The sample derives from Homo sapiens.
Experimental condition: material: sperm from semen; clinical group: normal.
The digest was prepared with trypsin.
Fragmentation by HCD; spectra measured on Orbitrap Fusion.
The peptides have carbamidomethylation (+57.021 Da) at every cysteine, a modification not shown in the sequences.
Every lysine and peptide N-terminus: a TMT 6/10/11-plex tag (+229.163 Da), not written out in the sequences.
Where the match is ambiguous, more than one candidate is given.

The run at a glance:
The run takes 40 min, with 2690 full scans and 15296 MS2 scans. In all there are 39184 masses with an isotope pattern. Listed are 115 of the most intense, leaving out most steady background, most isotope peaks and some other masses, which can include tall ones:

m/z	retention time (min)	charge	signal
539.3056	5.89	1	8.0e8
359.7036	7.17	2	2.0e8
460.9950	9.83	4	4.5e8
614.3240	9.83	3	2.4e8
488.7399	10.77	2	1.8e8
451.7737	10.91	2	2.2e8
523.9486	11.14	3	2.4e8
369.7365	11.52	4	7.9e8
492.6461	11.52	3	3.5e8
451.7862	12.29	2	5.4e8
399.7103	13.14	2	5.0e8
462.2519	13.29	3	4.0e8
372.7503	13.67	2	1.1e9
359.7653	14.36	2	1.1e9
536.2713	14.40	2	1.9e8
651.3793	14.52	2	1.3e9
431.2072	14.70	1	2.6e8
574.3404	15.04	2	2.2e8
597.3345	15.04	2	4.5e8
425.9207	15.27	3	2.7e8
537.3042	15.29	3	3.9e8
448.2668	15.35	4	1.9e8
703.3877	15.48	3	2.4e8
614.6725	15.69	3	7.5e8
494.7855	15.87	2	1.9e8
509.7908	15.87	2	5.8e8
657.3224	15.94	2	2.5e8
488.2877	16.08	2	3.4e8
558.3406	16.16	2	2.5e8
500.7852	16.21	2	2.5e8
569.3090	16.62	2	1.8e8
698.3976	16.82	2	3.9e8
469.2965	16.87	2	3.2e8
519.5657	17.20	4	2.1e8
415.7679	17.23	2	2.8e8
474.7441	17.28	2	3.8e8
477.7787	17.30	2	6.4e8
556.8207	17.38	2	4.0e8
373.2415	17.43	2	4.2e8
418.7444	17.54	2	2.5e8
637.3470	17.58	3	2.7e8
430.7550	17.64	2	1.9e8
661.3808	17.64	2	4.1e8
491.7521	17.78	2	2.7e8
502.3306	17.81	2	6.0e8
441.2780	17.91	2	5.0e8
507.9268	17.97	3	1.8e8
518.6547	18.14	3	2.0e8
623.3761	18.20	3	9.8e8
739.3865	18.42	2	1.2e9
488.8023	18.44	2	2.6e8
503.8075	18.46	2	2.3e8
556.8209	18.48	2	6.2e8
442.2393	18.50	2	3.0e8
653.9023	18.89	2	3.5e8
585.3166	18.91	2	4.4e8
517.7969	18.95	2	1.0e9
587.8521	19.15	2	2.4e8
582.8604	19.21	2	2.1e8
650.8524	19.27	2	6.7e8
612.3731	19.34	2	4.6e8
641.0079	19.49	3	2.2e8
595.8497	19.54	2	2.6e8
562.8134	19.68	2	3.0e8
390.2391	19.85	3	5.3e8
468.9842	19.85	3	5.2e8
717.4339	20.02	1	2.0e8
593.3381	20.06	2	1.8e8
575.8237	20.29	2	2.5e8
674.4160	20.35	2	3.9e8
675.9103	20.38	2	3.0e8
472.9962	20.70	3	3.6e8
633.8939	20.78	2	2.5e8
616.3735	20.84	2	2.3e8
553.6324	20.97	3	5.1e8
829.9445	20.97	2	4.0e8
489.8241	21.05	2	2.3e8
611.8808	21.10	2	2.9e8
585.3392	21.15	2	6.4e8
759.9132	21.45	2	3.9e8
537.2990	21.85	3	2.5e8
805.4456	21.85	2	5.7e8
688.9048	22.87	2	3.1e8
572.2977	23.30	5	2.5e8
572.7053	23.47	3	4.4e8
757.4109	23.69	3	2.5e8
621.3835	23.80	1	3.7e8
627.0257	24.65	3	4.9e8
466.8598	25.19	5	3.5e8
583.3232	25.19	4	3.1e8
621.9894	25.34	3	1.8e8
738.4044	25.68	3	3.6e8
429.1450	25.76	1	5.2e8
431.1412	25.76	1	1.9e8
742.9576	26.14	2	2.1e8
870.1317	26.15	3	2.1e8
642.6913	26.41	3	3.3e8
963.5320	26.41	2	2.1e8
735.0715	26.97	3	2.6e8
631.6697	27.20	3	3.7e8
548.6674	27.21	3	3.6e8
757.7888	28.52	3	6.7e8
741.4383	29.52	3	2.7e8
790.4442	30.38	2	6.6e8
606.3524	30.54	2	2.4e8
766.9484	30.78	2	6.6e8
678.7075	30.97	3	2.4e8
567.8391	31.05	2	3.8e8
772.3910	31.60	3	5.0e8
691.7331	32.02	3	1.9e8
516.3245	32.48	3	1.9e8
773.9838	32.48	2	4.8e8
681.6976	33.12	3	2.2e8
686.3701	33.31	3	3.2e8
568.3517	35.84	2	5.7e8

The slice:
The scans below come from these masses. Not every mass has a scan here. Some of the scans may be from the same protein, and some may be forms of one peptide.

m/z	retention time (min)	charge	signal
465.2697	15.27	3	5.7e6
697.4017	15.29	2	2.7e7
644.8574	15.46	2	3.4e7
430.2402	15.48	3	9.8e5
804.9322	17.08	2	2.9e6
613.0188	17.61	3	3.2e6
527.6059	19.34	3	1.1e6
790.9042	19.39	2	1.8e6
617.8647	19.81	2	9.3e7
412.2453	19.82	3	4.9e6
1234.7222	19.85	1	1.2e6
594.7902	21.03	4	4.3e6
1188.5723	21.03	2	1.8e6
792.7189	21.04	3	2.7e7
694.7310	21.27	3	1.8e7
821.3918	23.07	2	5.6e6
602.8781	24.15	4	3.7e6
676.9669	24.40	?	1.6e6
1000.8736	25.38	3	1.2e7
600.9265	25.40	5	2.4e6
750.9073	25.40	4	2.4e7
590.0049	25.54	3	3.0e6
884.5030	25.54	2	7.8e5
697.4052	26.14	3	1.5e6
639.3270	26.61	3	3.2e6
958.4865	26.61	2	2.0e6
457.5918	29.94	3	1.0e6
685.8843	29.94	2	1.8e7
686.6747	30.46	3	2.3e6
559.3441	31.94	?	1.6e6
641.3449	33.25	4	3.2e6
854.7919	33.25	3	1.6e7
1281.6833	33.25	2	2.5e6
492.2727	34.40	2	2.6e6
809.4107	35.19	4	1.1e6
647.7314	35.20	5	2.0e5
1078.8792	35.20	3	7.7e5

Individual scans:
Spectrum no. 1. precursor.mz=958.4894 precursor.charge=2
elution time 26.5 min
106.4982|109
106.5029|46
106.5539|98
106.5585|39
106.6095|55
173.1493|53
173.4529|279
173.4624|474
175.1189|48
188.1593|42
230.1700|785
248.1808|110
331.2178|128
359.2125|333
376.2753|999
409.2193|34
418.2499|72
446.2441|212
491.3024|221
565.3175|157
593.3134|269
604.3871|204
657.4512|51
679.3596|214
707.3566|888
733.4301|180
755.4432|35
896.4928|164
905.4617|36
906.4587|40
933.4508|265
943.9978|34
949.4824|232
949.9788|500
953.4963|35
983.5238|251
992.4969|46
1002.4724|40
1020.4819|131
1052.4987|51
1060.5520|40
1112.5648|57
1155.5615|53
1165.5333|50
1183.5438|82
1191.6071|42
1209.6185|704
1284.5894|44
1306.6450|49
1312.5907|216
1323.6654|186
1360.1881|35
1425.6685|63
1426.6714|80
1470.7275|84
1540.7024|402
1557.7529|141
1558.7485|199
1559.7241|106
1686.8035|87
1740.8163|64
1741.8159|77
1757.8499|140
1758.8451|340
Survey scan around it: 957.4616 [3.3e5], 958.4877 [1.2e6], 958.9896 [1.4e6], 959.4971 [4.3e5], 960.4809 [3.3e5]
Marked peaks:
  376.2753 y1 +K
  491.3024 y2 +D
  604.3871 y3 +L
  733.4301 y4 +E
  896.4928 y5 +Y
  983.5238 y6 +S
  1112.5648 y7 +E
  1209.6185 y8 +P
  1323.6654 y9 +N
  1470.7275 y10 +F
  1557.7529 y11 +S
  359.2125 b1 +E
  446.2441 b2 +S
  593.3134 b3 +F
  707.3566 b4 +N
  933.4508 b6 +PE
  1020.4819 b7 +S
  1183.5438 b8 +Y
  1312.5907 b9 +E
  1425.6685 b10 +L
  1540.7024 b11 +D
  1191.6071 y8-H2O
  1306.6450 y9-NH3
  1002.4724 b7-H2O
  1165.5333 b8-H2O
  331.2178 a1
  418.2499 a2
  565.3175 a3
  679.3596 a4
  905.4617 a6
  1284.5894 a9
  949.4824 p-H2O^2
  949.9788 p-NH3^2
  230.1700 intact tag
  906.4587 a6 isotope
  1426.6714 b10 isotope
  1558.7485 y11 isotope
Best match: ESFNPESYELDK (99%)
Protein: Selenide, water dikinase 1 (SEPHS1, P49903)

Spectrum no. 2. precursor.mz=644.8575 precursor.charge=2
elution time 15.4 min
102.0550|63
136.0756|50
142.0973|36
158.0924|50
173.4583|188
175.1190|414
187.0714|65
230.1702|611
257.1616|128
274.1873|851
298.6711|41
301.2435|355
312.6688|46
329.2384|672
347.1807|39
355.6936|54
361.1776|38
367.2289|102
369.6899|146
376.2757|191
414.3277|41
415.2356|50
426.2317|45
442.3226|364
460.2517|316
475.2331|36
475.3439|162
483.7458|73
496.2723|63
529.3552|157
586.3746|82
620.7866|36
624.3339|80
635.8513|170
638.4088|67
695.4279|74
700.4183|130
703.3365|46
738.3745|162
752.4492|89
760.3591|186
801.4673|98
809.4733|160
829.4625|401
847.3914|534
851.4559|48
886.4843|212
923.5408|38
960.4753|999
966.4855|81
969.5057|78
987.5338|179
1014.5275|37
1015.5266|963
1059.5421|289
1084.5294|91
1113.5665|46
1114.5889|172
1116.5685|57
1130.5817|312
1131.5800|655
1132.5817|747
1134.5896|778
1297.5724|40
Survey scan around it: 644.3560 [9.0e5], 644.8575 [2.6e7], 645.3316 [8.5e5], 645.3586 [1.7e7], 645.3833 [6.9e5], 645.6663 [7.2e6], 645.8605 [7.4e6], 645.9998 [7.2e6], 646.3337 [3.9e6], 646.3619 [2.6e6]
Marked peaks:
  175.1190 y1 +R
  274.1873 y2 +V
  460.2517 y4 +GE
  703.3365 y7 +GGE
  760.3591 y8 +G
  847.3914 y9 +S
  960.4753 y10 +I
  329.2384 b1 +V
  442.3226 b2 +I
  529.3552 b3 +S
  586.3746 b4 +G
  700.4183 b6 +GG
  829.4625 b7 +E
  886.4843 b8 +G
  1015.5266 b9 +E
  1114.5889 b10 +V
  158.0924 y1-NH3
  257.1616 y2-NH3
  301.2435 a1
  414.3277 a2
  801.4673 a7
  987.5338 a9
  635.8513 p-H2O^2
  187.0714 int. GE
  102.0550 imm(E)
  230.1702 intact tag
Best match: VISGGGEGEVR (99%)
Protein: Cilia- and flagella-associated protein 52 (CFAP52, Q8N1V2)

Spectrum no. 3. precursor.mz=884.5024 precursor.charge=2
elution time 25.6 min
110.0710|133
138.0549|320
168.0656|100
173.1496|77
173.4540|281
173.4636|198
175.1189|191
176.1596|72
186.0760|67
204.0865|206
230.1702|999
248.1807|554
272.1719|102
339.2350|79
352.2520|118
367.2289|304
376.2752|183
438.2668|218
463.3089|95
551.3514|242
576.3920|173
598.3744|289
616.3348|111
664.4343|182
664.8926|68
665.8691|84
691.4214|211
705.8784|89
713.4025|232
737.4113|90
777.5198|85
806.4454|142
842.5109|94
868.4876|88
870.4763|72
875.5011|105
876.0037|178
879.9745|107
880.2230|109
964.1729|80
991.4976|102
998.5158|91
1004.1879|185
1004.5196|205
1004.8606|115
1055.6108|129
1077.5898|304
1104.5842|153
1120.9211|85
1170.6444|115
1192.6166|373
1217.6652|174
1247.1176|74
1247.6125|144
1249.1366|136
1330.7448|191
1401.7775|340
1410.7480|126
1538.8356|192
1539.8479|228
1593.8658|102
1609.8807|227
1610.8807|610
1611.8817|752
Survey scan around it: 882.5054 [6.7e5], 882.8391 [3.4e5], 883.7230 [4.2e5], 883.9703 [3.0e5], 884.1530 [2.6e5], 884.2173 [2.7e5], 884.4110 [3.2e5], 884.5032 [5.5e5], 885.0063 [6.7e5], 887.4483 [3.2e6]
Marked peaks:
  376.2752 y1 +K
  463.3089 y2 +S
  576.3920 y3 +L
  691.4214 y4 +D
  991.4976 y6 +YD[Cation:Na]
  1104.5842 y7 +I
  1217.6652 y8 +I
  1330.7448 y9 +L
  665.8691 y9^2
  1401.7775 y10 +A
  367.2289 b1 +H
  438.2668 b2 +A
  551.3514 b3 +L
  664.4343 b4 +I
  777.5198 b5 +I
  1077.5898 b7 +YD[Cation:Na]
  1192.6166 b8 +D
  339.2350 a1
  875.5011 p-H2O^2
  876.0037 p-NH3^2
  110.0710 imm(H)
  230.1702 intact tag
Best match: HALIIYDDLSK and a sodium ion in place of a proton (+21.982 Da), position not fixed by the fragments (90%)
Protein: ATP synthase F(1) complex subunit alpha, mitochondrial (ATP5F1A, P25705)

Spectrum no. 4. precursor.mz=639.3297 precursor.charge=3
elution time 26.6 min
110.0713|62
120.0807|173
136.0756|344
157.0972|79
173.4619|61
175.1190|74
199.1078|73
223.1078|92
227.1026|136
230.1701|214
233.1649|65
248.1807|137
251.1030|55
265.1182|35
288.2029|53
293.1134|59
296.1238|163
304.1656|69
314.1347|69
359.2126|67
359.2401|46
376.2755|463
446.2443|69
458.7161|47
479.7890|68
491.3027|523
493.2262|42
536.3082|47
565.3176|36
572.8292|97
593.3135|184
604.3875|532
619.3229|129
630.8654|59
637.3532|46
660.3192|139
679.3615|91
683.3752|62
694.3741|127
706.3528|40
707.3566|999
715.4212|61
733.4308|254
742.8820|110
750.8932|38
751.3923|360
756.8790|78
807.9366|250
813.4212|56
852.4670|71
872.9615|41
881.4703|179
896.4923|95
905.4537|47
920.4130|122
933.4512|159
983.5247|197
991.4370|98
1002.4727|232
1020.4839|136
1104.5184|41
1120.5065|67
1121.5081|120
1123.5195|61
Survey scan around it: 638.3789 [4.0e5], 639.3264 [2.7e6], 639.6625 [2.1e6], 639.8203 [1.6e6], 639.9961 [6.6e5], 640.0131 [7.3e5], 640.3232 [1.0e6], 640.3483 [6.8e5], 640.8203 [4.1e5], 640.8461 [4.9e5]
Same neutral mass as scan 1, in a different charge state and at about the same time. Shared peaks include scan 1's b6, b7, y1, y2, y3, y4, y5 and y6.
Marked peaks:
  376.2755 y1 +K
  491.3027 y2 +D
  604.3875 y3 +L
  733.4308 y4 +E
  896.4923 y5 +Y
  983.5247 y6 +S
  359.2126 b1 +E
  446.2443 b2 +S
  593.3135 b3 +F
  707.3566 b4 +N
  933.4512 b6 +PE
  1020.4839 b7 +S
  715.4212 y4-H2O
  1002.4727 b7-H2O
  565.3176 a3
  679.3615 a4
  905.4537 a6
  199.1078 int. PE-CO
  223.1078 int. SY-CO
  227.1026 int. PE
  251.1030 int. SY
  265.1182 int. YE-CO
  293.1134 int. YE
  296.1238 int. PES-H2O
  314.1347 int. PES
  493.2262 int. SYEL
  120.0807 imm(F)
  136.0756 imm(Y)
  230.1701 intact tag
Best match: ESFNPESYELDK (99%)
Protein: Selenide, water dikinase 1 (SEPHS1, P49903)

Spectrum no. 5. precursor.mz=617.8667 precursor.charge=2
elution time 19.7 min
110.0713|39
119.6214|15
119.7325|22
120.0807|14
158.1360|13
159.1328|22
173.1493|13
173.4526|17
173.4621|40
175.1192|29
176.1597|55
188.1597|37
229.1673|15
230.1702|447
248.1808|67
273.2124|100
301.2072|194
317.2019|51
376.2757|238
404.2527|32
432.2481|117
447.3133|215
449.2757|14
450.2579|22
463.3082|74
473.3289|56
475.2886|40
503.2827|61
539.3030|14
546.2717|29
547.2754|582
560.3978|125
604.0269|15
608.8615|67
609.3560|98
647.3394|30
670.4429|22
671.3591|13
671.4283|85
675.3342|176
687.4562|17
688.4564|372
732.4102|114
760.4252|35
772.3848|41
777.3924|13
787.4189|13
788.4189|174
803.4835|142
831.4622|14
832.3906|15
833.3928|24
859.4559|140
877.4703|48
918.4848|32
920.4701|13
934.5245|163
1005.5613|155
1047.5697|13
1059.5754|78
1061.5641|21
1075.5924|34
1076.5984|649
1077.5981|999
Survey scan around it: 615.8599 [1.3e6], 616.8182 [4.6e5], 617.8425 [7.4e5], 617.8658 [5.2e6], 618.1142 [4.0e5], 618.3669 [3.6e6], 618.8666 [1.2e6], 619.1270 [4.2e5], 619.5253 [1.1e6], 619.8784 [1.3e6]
Marked peaks:
  376.2757 y1 +K
  447.3133 y2 +A
  560.3978 y3 +L
  688.4564 y4 +Q
  803.4835 y5 +D
  934.5245 y6 +M
  301.2072 b1 +A
  432.2481 b2 +M
  547.2754 b3 +D
  675.3342 b4 +Q
  788.4189 b5 +L
  859.4559 b6 +A
  670.4429 y4-H2O
  671.4283 y4-NH3
  273.2124 a1
  404.2527 a2
  647.3394 a4
  760.4252 a5
  831.4622 a6
  608.8615 p-H2O^2
  609.3560 p-NH3^2
  230.1702 intact tag
Best match: AMDQLAK (99%)
Protein: Adipogenesis regulatory factor (ADIRF, Q15847)

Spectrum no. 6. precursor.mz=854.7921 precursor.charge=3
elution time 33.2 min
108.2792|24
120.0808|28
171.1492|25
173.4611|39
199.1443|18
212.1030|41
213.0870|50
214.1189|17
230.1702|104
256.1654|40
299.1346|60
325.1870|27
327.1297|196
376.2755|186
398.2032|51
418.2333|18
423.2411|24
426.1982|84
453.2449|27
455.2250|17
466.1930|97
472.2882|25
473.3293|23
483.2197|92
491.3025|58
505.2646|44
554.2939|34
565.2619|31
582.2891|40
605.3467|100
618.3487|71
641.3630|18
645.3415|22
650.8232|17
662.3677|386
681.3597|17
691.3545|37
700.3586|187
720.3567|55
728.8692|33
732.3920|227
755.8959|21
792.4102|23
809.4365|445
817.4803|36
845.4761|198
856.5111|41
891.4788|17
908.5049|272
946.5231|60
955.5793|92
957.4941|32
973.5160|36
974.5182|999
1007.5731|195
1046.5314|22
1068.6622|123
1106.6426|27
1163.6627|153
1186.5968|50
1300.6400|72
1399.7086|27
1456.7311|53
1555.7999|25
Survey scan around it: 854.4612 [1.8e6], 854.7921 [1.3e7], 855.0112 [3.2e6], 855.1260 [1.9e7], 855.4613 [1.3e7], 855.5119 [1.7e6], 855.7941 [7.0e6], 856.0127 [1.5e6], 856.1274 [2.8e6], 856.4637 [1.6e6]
Marked peaks:
  376.2755 y1 +K
  491.3025 y2 +D
  605.3467 y3 +N
  662.3677 y4 +G
  809.4365 y5 +F
  908.5049 y6 +V
  1007.5731 y7 +V
  1106.6426 y8 +V
  1163.6627 y9 +G
  418.2333 b2 +GM
  505.2646 b3 +S
  618.3487 b4 +L
  732.3920 b5 +N
  845.4761 b6 +L
  974.5182 b7 +E
  1186.5968 b9 +PD
  1300.6400 b10 +N
  1399.7086 b11 +V
  1456.7311 b12 +G
  1555.7999 b13 +V
  645.3415 y4-NH3
  792.4102 y5-NH3
  891.4788 y6-NH3
  957.4941 b7-NH3
  817.4803 a6
  946.5231 a7
  171.1492 int. VV-CO
  199.1443 int. VV
  213.0870 int. PD
  214.1189 int. NV
  256.1654 int. VGV
  327.1297 int. PDN
  426.1982 int. PDNV
  483.2197 int. PDNVG
  582.2891 int. PDNVGV
  120.0808 imm(F)
  230.1702 intact tag
Best match: GMSLNLEPDNVGVVVFGNDK (99%)
Protein: ATP synthase F(1) complex subunit alpha, mitochondrial (ATP5F1A, P25705)

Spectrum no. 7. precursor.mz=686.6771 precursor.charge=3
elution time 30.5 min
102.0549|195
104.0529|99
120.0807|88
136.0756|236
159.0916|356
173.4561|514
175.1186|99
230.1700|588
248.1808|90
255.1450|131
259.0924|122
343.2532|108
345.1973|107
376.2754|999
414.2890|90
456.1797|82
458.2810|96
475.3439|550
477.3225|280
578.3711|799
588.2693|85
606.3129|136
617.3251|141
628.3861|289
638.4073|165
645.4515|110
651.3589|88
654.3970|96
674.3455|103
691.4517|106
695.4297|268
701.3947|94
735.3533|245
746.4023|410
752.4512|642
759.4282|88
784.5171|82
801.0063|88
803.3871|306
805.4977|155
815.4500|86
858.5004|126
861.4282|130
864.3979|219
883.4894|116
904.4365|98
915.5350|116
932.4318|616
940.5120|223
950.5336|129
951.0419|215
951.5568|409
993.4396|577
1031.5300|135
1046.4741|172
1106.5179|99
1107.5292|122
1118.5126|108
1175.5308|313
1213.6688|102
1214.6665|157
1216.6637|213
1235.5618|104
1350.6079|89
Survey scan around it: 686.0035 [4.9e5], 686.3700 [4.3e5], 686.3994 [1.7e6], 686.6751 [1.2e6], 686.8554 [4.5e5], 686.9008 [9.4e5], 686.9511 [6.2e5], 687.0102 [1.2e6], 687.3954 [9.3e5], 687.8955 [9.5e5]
Marked peaks:
  376.2754 y1 +K
  475.3439 y2 +V
  638.4073 y3 +Y
  695.4297 y4 +G
  752.4512 y5 +G
  883.4894 y6 +M
  940.5120 y7 +G
  617.3251 b3 +NSW
  674.3455 b4 +G
  803.3871 b5 +E
  932.4318 b6 +E
  1118.5126 b7 +W
  1175.5308 b8 +G
  904.4365 a6
  102.0549 imm(E)
  104.0529 imm(M)
  136.0756 imm(Y)
  159.0916 imm(W)
  230.1700 intact tag
Best match: NSWGEEWGMGGYVK (99%)
Protein: Procathepsin L (CTSL, P07711)

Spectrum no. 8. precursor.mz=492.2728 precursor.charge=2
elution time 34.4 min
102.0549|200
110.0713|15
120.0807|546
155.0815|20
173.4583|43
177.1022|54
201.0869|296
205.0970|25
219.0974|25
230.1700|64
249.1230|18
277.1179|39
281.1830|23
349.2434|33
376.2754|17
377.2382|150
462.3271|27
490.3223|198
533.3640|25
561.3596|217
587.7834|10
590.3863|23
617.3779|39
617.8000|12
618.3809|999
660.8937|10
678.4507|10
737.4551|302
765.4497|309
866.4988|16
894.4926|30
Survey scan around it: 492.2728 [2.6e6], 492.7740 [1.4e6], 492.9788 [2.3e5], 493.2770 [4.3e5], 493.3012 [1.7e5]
Marked peaks:
  219.0974 y2 +EA
  377.2382 b1 +F
  490.3223 b2 +L
  561.3596 b3 +A
  618.3809 b4 +G
  765.4497 b5 +F
  894.4926 b6 +E
  201.0869 y2-H2O
  349.2434 a1
  462.3271 a2
  533.3640 a3
  590.3863 a4
  737.4551 a5
  866.4988 a6
  177.1022 int. GF-CO
  205.0970 int. GF
  249.1230 int. FE-CO
  277.1179 int. FE
  102.0549 imm(E)
  120.0807 imm(F)
  230.1700 intact tag
Best match: FLAGFEA (99%)
Protein: ATP synthase F(1) complex subunit alpha, mitochondrial (ATP5F1A, P25705)

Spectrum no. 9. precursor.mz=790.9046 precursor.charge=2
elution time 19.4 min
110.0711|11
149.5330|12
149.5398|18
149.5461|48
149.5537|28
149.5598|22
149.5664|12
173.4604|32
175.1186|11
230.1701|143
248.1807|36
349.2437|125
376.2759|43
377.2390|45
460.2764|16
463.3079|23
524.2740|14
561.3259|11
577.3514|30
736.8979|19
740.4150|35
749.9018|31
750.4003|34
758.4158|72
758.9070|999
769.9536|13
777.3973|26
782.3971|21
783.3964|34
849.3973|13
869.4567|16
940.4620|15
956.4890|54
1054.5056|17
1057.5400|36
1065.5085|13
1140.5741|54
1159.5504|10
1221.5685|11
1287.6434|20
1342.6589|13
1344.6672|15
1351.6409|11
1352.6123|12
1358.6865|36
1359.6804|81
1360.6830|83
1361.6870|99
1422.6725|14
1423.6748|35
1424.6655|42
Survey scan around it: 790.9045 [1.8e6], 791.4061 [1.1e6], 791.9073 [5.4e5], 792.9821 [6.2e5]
Marked peaks:
  376.2759 y1 +K
  463.3079 y2 +S
  577.3514 y3 +N
  740.4150 y4 +Y
  869.4567 y5 +E
  956.4890 y6 +S
  1057.5400 y7 +T
  377.2390 b1 +F
  524.2740 b2 +M[Oxidation]
  1140.5741 y8-CH4SO
  460.2764 b2-CH4SO
  561.3259 b3-CH4SO
  777.3973 b5-CH4SO
  940.4620 b6-CH4SO
  1054.5056 b7-CH4SO
  349.2437 a1
  758.9070 p-CH4SO^2
  782.3971 p-NH3^2
  230.1701 intact tag
Best match: FM[Oxidation]TSEYNSK (99%)
Protein: Stabilizer of axonemal microtubules 4 (SAXO4, Q7Z5V6)

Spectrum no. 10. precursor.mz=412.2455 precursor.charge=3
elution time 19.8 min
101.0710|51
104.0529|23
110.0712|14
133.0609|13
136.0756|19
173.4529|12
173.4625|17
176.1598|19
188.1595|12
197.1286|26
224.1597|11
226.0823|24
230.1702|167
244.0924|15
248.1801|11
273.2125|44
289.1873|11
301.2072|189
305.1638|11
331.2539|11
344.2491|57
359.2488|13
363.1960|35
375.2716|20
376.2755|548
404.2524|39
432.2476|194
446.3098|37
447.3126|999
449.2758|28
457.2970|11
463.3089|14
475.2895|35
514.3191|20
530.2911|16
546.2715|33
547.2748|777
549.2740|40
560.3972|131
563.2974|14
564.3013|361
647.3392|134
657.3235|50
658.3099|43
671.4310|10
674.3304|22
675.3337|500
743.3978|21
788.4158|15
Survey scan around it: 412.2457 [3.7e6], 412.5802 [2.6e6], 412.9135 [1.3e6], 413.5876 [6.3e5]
The same neutral mass as scan 5, at another charge and at about the same time. The peaks in common include scan 5's b1, b2, b3, b4, b5, y1, y2 and y3.
Marked peaks:
  376.2755 y1 +K
  447.3126 y2 +A
  224.1597 y2^2
  560.3972 y3 +L
  301.2072 b1 +A
  432.2476 b2 +M
  547.2748 b3 +D
  675.3337 b4 +Q
  788.4158 b5 +L
  359.2488 y1-NH3
  671.4310 y4-NH3
  657.3235 b4-H2O
  658.3099 b4-NH3
  273.2125 a1
  404.2524 a2
  647.3392 a4
  244.0924 int. DQ
  101.0710 imm(Q)
  104.0529 imm(M)
  230.1702 intact tag
Best match: AMDQLAK (99%)
Protein: Adipogenesis regulatory factor (ADIRF, Q15847)

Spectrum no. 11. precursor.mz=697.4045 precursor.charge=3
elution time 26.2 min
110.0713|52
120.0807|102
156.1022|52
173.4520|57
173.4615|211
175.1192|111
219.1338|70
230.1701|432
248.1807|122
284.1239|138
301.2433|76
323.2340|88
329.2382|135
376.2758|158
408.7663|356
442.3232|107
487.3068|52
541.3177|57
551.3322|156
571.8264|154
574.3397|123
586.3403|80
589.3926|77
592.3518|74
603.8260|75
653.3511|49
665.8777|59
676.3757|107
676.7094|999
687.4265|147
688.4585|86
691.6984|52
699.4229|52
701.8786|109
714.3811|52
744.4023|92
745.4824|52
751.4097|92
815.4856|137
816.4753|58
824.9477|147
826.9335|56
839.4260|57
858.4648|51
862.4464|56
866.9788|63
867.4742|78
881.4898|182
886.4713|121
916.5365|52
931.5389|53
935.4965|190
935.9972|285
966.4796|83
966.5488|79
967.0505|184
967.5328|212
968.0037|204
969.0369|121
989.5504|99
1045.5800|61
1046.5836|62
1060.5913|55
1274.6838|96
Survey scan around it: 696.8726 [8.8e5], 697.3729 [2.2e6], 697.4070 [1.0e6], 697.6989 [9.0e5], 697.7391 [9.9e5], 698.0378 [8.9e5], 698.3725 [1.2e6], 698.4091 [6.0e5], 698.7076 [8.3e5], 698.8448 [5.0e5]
Marked peaks:
  376.2758 y1 +K
  408.7663 y6^2
  551.3322 y9^2 +AVD
  701.8786 y12^2 +GED
  751.4097 y13^2 +V
  824.9477 y14^2 +F
  881.4898 y15^2 +I
  329.2382 b1 +V
  442.3232 b2 +I
  589.3926 b3 +F
  688.4585 b4 +V
  745.4824 b5 +G
  989.5504 b7 +ED
  1060.5913 b8 +A
  1274.6838 b10 +VD
  301.2433 a1
  120.0807 imm(F)
  230.1701 intact tag
Best match: VIFVGEDAVDAGGVRK (99%)
Protein: Probable E3 ubiquitin-protein ligase HERC4 (HERC4, Q5GLZ8)

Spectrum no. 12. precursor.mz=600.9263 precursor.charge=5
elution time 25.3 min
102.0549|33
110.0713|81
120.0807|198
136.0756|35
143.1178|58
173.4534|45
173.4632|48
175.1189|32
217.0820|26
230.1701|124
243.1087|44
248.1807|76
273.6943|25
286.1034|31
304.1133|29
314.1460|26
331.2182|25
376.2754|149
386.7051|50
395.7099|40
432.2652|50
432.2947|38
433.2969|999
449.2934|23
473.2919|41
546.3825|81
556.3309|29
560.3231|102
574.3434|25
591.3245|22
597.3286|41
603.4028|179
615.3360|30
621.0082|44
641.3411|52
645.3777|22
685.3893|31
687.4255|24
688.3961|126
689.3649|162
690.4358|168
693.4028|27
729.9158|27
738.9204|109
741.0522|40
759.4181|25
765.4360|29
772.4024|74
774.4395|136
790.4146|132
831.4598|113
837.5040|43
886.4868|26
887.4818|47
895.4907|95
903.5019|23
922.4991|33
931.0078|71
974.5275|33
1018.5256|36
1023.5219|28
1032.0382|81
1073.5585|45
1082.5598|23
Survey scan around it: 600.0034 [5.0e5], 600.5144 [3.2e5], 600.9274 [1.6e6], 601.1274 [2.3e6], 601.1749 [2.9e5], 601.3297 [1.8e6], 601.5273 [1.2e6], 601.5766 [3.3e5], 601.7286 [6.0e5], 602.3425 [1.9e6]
Marked peaks:
  376.2754 y1 +K
  433.2969 y2 +G
  546.3825 y3 +I
  273.6943 y3^2
  603.4028 y4 +G
  690.4358 y5 +S
  837.5040 y6 +F
  331.2182 b1 +T
  432.2652 b2 +T
  560.3231 b3 +Q
  689.3649 b4 +E
  790.4146 b5 +T
  903.5019 b6 +I
  1018.5256 b7 +D
  688.3961 b8^2 +K
  738.9204 b9^2 +T
  774.4395 b10^2 +A
  831.4598 b11^2 +N
  895.4907 b12^2 +Q
  931.0078 b13^2 +A
  974.5275 b14^2 +S
  1032.0382 b15^2 +D
  1082.5598 b16^2 +T
  772.4024 b5-H2O
  729.9158 b9-H2O^2
  765.4360 b10-H2O^2
  922.4991 b13-NH3^2
  1023.5219 b15-NH3^2
  1073.5585 b16-H2O^2
  597.3286 p-H2O^5
  217.0820 int. DT
  243.1087 int. NQ
  286.1034 int. SDT-H2O
  304.1133 int. SDT
  314.1460 int. ANQ
  473.2919 int. DK
  556.3309 int. DKT-H2O
  574.3434 int. DKT
  645.3777 int. DKTA
  687.4255 int. TIDK
  102.0549 imm(E)
  120.0807 imm(F)
  230.1701 intact tag
Best match: TTQETIDKTANQASDTFSGIGK (99%)
Protein: Adipogenesis regulatory factor (ADIRF, Q15847)

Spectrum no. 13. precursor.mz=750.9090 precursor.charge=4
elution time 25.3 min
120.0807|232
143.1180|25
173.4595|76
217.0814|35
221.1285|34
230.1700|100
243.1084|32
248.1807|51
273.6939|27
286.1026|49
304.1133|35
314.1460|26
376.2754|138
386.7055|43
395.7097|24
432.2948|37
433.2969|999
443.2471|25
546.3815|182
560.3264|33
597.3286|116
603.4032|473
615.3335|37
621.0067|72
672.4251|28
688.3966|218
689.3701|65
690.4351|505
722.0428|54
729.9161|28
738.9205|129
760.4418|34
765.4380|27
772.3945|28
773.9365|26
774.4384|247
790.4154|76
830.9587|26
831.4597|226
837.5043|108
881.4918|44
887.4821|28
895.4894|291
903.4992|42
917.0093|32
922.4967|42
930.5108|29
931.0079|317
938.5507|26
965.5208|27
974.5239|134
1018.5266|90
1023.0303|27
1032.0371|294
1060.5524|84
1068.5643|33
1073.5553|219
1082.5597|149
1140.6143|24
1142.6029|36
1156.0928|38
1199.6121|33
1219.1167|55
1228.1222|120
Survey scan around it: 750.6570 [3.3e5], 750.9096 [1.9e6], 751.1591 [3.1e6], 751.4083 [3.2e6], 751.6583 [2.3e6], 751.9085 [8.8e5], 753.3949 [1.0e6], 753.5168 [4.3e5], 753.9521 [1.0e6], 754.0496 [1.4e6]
The same neutral mass as scan 12, at another charge and at about the same time. Shared peaks include scan 12's b16^2, y1, y2, y3, y3^2, y4, y5 and y6.
Marked peaks:
  376.2754 y1 +K
  433.2969 y2 +G
  546.3815 y3 +I
  273.6939 y3^2
  603.4032 y4 +G
  690.4351 y5 +S
  837.5043 y6 +F
  938.5507 y7 +T
  1140.6143 y9 +SD
  560.3264 b3 +TTQ
  689.3701 b4 +E
  790.4154 b5 +T
  903.4992 b6 +I
  1018.5266 b7 +D
  688.3966 b8^2 +K
  738.9205 b9^2 +T
  774.4384 b10^2 +A
  831.4597 b11^2 +N
  895.4894 b12^2 +Q
  931.0079 b13^2 +A
  974.5239 b14^2 +S
  1032.0371 b15^2 +D
  1082.5597 b16^2 +T
  1156.0928 b17^2 +F
  1199.6121 b18^2 +S
  1228.1222 b19^2 +G
  672.4251 y5-H2O
  729.9161 b9-H2O^2
  765.4380 b10-H2O^2
  922.4967 b13-NH3^2
  965.5208 b14-H2O^2
  1023.0303 b15-H2O^2
  1073.5553 b16-H2O^2
  1219.1167 b19-H2O^2
  217.0814 int. DT
  243.1084 int. NQ
  286.1026 int. SDT-H2O
  304.1133 int. SDT
  314.1460 int. ANQ
  120.0807 imm(F)
  230.1700 intact tag
Best match: TTQETIDKTANQASDTFSGIGK (99%)
Protein: Adipogenesis regulatory factor (ADIRF, Q15847)

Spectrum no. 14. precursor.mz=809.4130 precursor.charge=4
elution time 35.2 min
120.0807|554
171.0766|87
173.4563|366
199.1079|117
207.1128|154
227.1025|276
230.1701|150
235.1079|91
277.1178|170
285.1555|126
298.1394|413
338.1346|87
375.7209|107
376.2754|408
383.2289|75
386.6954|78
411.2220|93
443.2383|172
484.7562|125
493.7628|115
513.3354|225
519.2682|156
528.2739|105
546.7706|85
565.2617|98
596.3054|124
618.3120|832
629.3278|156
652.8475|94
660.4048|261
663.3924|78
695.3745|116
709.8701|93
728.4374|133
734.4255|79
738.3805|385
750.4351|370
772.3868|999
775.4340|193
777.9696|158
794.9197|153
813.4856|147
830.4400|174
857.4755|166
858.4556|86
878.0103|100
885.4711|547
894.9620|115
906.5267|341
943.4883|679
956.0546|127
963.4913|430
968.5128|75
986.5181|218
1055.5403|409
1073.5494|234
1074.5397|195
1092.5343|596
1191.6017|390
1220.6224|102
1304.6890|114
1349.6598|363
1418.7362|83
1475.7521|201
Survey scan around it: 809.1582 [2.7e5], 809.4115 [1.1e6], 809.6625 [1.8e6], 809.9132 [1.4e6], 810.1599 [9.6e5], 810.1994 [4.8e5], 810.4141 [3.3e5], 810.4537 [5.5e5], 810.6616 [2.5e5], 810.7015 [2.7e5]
Marked peaks:
  376.2754 y1 +K
  513.3354 y2 +H
  660.4048 y3 +F
  775.4340 y4 +D
  963.4913 y6 +GM
  1092.5343 y7 +E
  546.7706 y7^2
  1191.6017 y8 +V
  596.3054 y8^2
  1304.6890 y9 +L
  652.8475 y9^2
  1418.7362 y10 +N
  709.8701 y10^2
  1475.7521 y11 +G
  738.3805 y11^2
  794.9197 y12^2 +L
  830.4400 y13^2 +A
  894.9620 y14^2 +E
  943.4883 y15^2 +P
  629.3278 y15^3
  618.3120 b3 +ICD
  772.3868 b5 +PG
  885.4711 b6 +L
  986.5181 b7 +T
  1073.5494 b8 +S
  1220.6224 b9 +F
  1349.6598 b10 +E
  968.5128 b7-H2O
  1055.5403 b8-H2O
  857.4755 a6
  199.1079 int. EP-CO
  207.1128 int. SF-CO
  227.1025 int. EP
  235.1079 int. SF
  277.1178 int. FE
  285.1555 int. LGN
  298.1394 int. PEA
  411.2220 int. PEAL
  120.0807 imm(F)
  230.1701 intact tag
Best match: ICDPGLTSFEPEALGNLVEGMDFHK (99%)
Protein: Calcium/calmodulin-dependent protein kinase type II subunit gamma (CAMK2G, Q13555)

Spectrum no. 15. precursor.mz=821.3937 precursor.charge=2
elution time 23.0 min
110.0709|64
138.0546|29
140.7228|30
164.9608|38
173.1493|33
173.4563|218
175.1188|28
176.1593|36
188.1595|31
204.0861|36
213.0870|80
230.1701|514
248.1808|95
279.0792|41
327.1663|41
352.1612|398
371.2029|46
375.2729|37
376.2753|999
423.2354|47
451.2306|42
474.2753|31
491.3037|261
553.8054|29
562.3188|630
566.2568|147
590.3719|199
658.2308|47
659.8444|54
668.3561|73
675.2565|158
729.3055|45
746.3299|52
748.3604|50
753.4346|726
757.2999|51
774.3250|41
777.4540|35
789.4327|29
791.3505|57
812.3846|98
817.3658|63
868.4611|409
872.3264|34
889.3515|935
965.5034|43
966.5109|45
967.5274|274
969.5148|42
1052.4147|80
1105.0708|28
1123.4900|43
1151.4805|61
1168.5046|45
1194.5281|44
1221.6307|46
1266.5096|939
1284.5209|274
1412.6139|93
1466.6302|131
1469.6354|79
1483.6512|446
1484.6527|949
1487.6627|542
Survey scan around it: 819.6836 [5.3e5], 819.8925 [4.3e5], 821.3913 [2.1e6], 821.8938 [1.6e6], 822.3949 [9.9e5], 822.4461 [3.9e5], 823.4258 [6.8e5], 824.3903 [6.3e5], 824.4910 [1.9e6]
Marked peaks: none made
Best match: unidentified

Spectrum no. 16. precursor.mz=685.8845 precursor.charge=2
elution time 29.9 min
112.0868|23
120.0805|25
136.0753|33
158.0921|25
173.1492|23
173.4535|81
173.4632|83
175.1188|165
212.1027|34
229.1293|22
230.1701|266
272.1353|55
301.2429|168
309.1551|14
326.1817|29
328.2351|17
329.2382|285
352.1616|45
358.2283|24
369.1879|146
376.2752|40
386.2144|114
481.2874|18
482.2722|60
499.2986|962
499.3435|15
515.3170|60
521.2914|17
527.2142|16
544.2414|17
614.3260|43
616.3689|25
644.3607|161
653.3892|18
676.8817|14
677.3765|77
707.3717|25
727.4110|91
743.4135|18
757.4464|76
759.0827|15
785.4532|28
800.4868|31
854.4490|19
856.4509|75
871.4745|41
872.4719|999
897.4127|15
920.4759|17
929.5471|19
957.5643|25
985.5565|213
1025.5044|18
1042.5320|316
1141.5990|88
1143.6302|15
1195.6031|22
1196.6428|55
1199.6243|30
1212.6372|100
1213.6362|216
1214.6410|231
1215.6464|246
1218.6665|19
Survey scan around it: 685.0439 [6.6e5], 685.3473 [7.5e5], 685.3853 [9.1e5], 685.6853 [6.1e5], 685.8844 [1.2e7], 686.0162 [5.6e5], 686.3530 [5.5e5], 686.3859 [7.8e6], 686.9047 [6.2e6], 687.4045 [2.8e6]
Marked peaks:
  175.1188 y1 +R
  386.2144 y3 +PN
  499.2986 y4 +L
  614.3260 y5 +D
  727.4110 y6 +L
  856.4509 y7 +E
  1042.5320 y8 +W
  329.2382 b1 +V
  515.3170 b2 +W
  644.3607 b3 +E
  757.4464 b4 +L
  872.4719 b5 +D
  985.5565 b6 +L
  1196.6428 b8 +PN
  158.0921 y1-NH3
  272.1353 y2-NH3
  369.1879 y3-NH3
  481.2874 y4-H2O
  482.2722 y4-NH3
  1025.5044 y8-NH3
  301.2429 a1
  616.3689 a3
  957.5643 a6
  676.8817 p-H2O^2
  677.3765 p-NH3^2
  212.1027 int. PN
  544.2414 int. WELD
  112.0868 imm(R-NH3)
  230.1701 intact tag
Best match: VWELDLPNR (99%)
Protein: Cilia- and flagella-associated protein 52 (CFAP52, Q8N1V2)

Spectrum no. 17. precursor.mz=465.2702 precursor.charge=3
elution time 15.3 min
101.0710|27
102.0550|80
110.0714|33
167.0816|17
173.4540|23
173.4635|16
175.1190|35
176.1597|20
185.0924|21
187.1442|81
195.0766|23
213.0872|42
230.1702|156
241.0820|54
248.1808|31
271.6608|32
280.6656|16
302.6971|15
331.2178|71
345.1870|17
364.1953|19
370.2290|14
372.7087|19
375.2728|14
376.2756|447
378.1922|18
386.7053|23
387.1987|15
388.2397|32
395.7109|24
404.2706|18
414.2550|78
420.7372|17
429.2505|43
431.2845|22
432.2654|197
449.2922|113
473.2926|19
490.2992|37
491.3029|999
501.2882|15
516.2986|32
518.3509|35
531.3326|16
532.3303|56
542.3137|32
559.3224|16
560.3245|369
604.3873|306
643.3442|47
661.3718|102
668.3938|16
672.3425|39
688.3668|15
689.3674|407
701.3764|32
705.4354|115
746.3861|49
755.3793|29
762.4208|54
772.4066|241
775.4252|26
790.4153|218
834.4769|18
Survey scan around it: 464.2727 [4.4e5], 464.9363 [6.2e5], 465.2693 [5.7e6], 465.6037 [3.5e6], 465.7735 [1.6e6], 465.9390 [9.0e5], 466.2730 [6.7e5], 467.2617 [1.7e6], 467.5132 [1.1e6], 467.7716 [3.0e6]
Relative to scan 12, this peptide measures about 1606.81 Da lighter. Shared peaks include scan 12's b1, b2, b3, b4, b5 and y1.
Marked peaks:
  376.2756 y1 +K
  491.3029 y2 +D
  604.3873 y3 +I
  302.6971 y3^2
  705.4354 y4 +T
  834.4769 y5 +E
  331.2178 b1 +T
  432.2654 b2 +T
  560.3245 b3 +Q
  689.3674 b4 +E
  790.4153 b5 +T
  473.2926 y2-H2O
  414.2550 b2-H2O
  542.3137 b3-H2O
  672.3425 b4-NH3
  772.4066 b5-H2O
  404.2706 a2
  532.3303 a3
  661.3718 a4
  762.4208 a5
  101.0710 imm(Q)
  102.0550 imm(E)
  230.1702 intact tag
Best match: TTQETIDK (99%)
Protein: Adipogenesis regulatory factor (ADIRF, Q15847)

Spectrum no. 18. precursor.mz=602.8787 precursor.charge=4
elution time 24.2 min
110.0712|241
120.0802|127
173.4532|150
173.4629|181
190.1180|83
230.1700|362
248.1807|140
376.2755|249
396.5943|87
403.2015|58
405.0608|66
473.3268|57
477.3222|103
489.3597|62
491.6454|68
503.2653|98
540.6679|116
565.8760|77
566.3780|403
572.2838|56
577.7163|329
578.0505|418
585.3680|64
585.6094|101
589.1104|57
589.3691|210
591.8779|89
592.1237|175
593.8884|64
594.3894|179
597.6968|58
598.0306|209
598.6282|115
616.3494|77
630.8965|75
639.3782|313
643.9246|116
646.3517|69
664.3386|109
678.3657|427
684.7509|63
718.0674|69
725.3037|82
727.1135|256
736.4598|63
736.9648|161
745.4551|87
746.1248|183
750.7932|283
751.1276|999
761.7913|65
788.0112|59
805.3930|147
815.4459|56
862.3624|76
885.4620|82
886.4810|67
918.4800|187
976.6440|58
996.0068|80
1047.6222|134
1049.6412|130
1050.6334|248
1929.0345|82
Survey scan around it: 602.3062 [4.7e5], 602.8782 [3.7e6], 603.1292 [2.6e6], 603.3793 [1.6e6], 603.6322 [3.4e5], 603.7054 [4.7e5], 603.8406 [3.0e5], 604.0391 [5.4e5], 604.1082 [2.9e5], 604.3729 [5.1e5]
Marked peaks:
  376.2755 y1 +K
  477.3222 y2 +T
  566.3780 y6^2
  630.8965 y7^2 +E
  577.7163 y9^3 +KL
  678.3657 b4
  639.3782 b7^2 +KLE
  230.1700 intact tag
  578.0505 y9^3 isotope
Best match: GYLDKLEPSKITK (90%)
Protein: ATP synthase F(1) complex subunit alpha, mitochondrial (ATP5F1A, P25705)

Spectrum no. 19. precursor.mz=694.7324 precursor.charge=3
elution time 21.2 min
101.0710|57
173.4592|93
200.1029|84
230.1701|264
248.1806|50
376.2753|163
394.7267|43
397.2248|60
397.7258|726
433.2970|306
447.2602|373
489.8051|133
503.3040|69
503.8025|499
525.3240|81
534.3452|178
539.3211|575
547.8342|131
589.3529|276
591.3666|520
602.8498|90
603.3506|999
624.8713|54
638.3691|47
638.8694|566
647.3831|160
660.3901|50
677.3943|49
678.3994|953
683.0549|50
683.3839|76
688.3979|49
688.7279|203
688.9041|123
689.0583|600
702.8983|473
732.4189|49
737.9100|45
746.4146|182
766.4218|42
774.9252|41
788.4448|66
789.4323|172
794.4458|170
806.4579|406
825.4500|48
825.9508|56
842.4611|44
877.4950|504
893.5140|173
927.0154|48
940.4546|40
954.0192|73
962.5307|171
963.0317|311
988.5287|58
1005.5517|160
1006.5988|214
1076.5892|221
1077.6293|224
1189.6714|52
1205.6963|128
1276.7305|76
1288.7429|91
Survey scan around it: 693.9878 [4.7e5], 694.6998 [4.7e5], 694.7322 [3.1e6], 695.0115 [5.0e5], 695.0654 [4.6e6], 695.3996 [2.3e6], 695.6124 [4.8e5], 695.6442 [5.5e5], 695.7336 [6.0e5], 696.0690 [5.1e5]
Marked peaks: none made
Best match: no reliable match

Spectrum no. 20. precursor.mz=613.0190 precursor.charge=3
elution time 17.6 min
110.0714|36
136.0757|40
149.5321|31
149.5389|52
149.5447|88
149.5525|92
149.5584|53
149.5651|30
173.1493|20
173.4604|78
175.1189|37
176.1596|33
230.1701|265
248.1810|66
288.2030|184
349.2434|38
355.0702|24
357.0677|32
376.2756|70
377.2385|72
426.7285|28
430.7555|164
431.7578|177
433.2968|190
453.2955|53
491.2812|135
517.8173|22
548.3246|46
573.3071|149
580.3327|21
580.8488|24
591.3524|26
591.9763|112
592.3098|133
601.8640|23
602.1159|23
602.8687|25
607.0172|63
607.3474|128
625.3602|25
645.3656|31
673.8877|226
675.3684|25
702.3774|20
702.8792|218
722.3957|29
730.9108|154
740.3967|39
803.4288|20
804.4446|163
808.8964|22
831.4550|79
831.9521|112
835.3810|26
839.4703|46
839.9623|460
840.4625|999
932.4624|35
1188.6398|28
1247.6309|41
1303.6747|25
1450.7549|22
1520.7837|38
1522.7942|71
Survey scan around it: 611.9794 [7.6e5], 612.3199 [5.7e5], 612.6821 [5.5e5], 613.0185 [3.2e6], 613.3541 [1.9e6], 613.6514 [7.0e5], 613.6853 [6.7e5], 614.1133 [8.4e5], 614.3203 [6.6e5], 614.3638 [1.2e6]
Marked peaks:
  376.2756 y1 +K
  433.2968 y2 +G
  548.3246 y3 +D
  453.2955 y4^2 +K
  517.8173 y5^2 +E
  625.3602 y7^2 +SQ
  673.8877 y8^2 +P
  730.9108 y9^2 +N
  377.2385 b1 +F
  491.2812 b2 +N
  675.3684 b4 +PS
  803.4288 b5 +Q
  932.4624 b6 +E
  645.3656 b7^2 +K
  702.8792 b8^2 +D
  349.2434 a1
  607.0172 p-H2O^3
  607.3474 p-NH3^3
  230.1701 intact tag
Best match: FNPSQEKDGK (99%)
Protein: Chloride anion exchanger (SLC26A3, P40879)

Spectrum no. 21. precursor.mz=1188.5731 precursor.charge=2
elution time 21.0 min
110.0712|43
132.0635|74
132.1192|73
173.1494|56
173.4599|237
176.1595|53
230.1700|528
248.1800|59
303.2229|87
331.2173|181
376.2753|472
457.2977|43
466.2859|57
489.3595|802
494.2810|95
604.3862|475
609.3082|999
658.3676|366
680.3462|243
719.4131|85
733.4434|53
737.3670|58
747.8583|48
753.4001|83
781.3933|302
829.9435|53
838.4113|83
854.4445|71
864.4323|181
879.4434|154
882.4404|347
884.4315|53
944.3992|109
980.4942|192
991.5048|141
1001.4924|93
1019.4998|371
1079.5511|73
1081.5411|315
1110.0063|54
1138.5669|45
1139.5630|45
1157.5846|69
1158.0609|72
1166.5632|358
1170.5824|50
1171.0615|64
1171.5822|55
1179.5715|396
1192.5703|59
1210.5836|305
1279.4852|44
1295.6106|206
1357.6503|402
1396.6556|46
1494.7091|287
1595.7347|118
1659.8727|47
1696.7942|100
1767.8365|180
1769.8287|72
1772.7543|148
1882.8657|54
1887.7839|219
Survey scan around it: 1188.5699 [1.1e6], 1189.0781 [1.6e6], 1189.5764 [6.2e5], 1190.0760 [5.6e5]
Marked peaks:
  376.2753 y1 +K
  489.3595 y2 +I
  604.3862 y3 +D
  719.4131 y4 +D
  879.4434 y5 +C
  980.4942 y6 +T
  1081.5411 y7 +T
  1210.5836 y8 +E
  1357.6503 y9 +F
  1494.7091 y10 +H
  747.8583 y10^2
  1696.7942 y12 +TT
  1767.8365 y13 +A
  884.4315 y13^2
  1882.8657 y14 +D
  331.2173 b1 +T
  494.2810 b2 +Y
  609.3082 b3 +D
  680.3462 b4 +A
  781.3933 b5 +T
  882.4404 b6 +T
  1019.4998 b7 +H
  1166.5632 b8 +F
  1295.6106 b9 +E
  1396.6556 b10 +T
  1772.7543 b13 +TCD
  1887.7839 b14 +D
  944.3992 b14^2
  1192.5703 y8-H2O
  864.4323 b6-H2O
  1001.4924 b7-H2O
  303.2229 a1
  466.2859 a2
  753.4001 a5
  854.4445 a6
  991.5048 a7
  1138.5669 a8
  1179.5715 p-H2O^2
  110.0712 imm(H)
  230.1700 intact tag
  1139.5630 a8 isotope
Best match: TYDATTHFETTCDDIK (99%)
Protein: Rab GDP dissociation inhibitor beta (GDI2, P50395)

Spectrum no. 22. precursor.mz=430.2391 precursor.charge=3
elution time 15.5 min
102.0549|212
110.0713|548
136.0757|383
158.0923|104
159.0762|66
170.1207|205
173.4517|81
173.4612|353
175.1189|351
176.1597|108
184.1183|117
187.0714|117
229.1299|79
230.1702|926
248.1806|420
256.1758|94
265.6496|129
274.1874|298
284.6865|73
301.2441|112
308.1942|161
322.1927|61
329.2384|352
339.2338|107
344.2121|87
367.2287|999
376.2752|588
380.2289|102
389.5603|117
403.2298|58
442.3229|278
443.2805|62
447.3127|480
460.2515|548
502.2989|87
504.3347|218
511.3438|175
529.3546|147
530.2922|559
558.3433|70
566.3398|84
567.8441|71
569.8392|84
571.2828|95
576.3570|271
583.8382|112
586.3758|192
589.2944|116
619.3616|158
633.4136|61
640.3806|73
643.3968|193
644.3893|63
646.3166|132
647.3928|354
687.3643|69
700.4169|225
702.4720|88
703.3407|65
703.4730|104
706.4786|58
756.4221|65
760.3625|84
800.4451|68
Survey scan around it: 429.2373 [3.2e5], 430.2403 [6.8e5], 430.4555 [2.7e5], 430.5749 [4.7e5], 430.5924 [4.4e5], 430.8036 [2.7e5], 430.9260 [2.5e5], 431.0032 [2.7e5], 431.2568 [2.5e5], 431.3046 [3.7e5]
Same neutral mass as scan 2, in a different charge state and at about the same time. Shared peaks include scan 2's b3, b4, b6, y1, y2, y4, y7 and y8.
Marked peaks:
  175.1189 y1 +R
  274.1874 y2 +V
  403.2298 y3 +E
  460.2515 y4 +G
  589.2944 y5 +E
  646.3166 y6 +G
  703.3407 y7 +G
  760.3625 y8 +G
  329.2384 b1 +V
  442.3229 b2 +I
  529.3546 b3 +S
  586.3758 b4 +G
  643.3968 b5 +G
  700.4169 b6 +G
  158.0923 y1-NH3
  256.1758 y2-H2O
  571.2828 y5-H2O
  511.3438 b3-H2O
  301.2441 a1
  102.0549 imm(E)
  230.1702 intact tag
Best match: VISGGGEGEVR (99%)
Protein: Cilia- and flagella-associated protein 52 (CFAP52, Q8N1V2)

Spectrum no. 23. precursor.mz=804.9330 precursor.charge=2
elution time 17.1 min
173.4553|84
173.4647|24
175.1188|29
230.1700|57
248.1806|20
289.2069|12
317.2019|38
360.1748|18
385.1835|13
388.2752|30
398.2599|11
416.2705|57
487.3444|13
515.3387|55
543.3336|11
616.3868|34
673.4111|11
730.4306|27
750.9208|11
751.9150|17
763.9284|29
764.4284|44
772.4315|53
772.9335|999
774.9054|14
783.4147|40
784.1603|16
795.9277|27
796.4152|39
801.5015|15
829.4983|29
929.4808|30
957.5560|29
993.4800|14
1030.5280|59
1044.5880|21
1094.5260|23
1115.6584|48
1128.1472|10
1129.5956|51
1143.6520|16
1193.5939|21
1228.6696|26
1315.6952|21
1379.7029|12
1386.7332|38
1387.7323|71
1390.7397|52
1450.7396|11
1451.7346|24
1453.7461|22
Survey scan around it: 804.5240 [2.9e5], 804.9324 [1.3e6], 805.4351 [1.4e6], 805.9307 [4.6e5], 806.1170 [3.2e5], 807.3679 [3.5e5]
Marked peaks:
  175.1188 y1 +R
  993.4800 y10
  1094.5260 y11 +T
  1193.5939 y12 +V
  317.2019 b1 +S
  416.2705 b2 +V
  515.3387 b3 +V
  616.3868 b4 +T
  673.4111 b5 +G
  730.4306 b6 +G
  829.4983 b7 +V
  957.5560 b8 +Q
  1044.5880 b9 +S
  1143.6520 b10 +V
  929.4808 y10-CH4SO
  1030.5280 y11-CH4SO
  1129.5956 y12-CH4SO
  1228.6696 y13-CH4SO
  398.2599 b2-H2O
  289.2069 a1
  388.2752 a2
  487.3444 a3
  801.5015 a7
  1115.6584 a10
  772.9335 p-CH4SO^2
  795.9277 p-H2O^2
  796.4152 p-NH3^2
  230.1700 intact tag
Best match: SVVTGGVQSVM[Oxidation]GSR (99%)
Protein: Perilipin-3 (PLIN3, O60664)

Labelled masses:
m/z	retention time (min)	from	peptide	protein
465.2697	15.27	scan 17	TTQETIDK	ADIRF
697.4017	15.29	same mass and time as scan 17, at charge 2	TTQETIDK	ADIRF
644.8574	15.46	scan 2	VISGGGEGEVR	CFAP52
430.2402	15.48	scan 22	VISGGGEGEVR	CFAP52
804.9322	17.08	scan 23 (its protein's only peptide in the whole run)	SVVTGGVQSVM[Oxidation]GSR	PLIN3 (rests on one peptide)
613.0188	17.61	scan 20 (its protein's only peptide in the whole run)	FNPSQEKDGK	SLC26A3 (rests on one peptide)
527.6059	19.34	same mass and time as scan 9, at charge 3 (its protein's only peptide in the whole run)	FM[Oxidation]TSEYNSK	SAXO4 (rests on one peptide)
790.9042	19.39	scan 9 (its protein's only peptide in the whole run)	FM[Oxidation]TSEYNSK	SAXO4 (rests on one peptide)
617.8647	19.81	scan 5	AMDQLAK	ADIRF
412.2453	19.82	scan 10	AMDQLAK	ADIRF
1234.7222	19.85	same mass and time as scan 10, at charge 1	AMDQLAK	ADIRF
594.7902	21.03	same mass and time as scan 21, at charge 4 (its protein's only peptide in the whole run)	TYDATTHFETTCDDIK	GDI2 (rests on one peptide)
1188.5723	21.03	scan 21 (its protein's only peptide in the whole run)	TYDATTHFETTCDDIK	GDI2 (rests on one peptide)
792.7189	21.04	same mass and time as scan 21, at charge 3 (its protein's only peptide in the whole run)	TYDATTHFETTCDDIK	GDI2 (rests on one peptide)
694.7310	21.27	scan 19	no label	-
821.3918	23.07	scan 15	no label	-
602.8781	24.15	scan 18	GYLDKLEPSKITK	ATP5F1A
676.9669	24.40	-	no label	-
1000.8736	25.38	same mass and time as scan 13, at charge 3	TTQETIDKTANQASDTFSGIGK	ADIRF
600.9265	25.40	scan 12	TTQETIDKTANQASDTFSGIGK	ADIRF
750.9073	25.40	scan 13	TTQETIDKTANQASDTFSGIGK	ADIRF
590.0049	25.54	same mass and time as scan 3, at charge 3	HALIIYDDLSK and a sodium ion in place of a proton (+21.982 Da), position not fixed by the fragments	ATP5F1A
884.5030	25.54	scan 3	HALIIYDDLSK + a sodium ion in place of a proton (+21.982 Da) (site open)	ATP5F1A
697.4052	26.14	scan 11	VIFVGEDAVDAGGVRK	HERC4
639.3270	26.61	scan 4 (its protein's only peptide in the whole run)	ESFNPESYELDK	SEPHS1 (rests on one peptide)
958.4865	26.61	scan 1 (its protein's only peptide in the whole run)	ESFNPESYELDK	SEPHS1 (rests on one peptide)
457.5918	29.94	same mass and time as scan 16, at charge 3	VWELDLPNR	CFAP52
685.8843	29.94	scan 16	VWELDLPNR	CFAP52
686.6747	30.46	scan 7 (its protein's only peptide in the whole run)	NSWGEEWGMGGYVK	CTSL (rests on one peptide)
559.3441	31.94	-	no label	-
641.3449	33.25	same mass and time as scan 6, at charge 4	GMSLNLEPDNVGVVVFGNDK	ATP5F1A
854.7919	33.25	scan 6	GMSLNLEPDNVGVVVFGNDK	ATP5F1A
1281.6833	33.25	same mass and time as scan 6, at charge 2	GMSLNLEPDNVGVVVFGNDK	ATP5F1A
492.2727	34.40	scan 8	FLAGFEA	ATP5F1A
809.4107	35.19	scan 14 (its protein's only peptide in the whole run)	ICDPGLTSFEPEALGNLVEGMDFHK	CAMK2G (rests on one peptide)
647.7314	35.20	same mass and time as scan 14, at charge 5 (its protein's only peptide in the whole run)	ICDPGLTSFEPEALGNLVEGMDFHK	CAMK2G (rests on one peptide)
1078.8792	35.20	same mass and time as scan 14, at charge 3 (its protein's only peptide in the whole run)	ICDPGLTSFEPEALGNLVEGMDFHK	CAMK2G (rests on one peptide)

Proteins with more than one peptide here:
- Scans 2, 16 and 22: 2 peptides of Cilia- and flagella-associated protein 52 (CFAP52, Q8N1V2). These scans cover residues 184-192 and 432-442 of its 620 residues.
- Scans 3, 6, 8 and 18: 4 peptides of ATP synthase F(1) complex subunit alpha, mitochondrial (ATP5F1A, P25705). These scans cover residues 104-123, 306-316, 494-506 and 547-553 of its 553 residues.
- Scans 5, 10, 12, 13 and 17: 3 peptides of Adipogenesis regulatory factor (ADIRF, Q15847). These scans cover residues 42-70 of its 76 residues.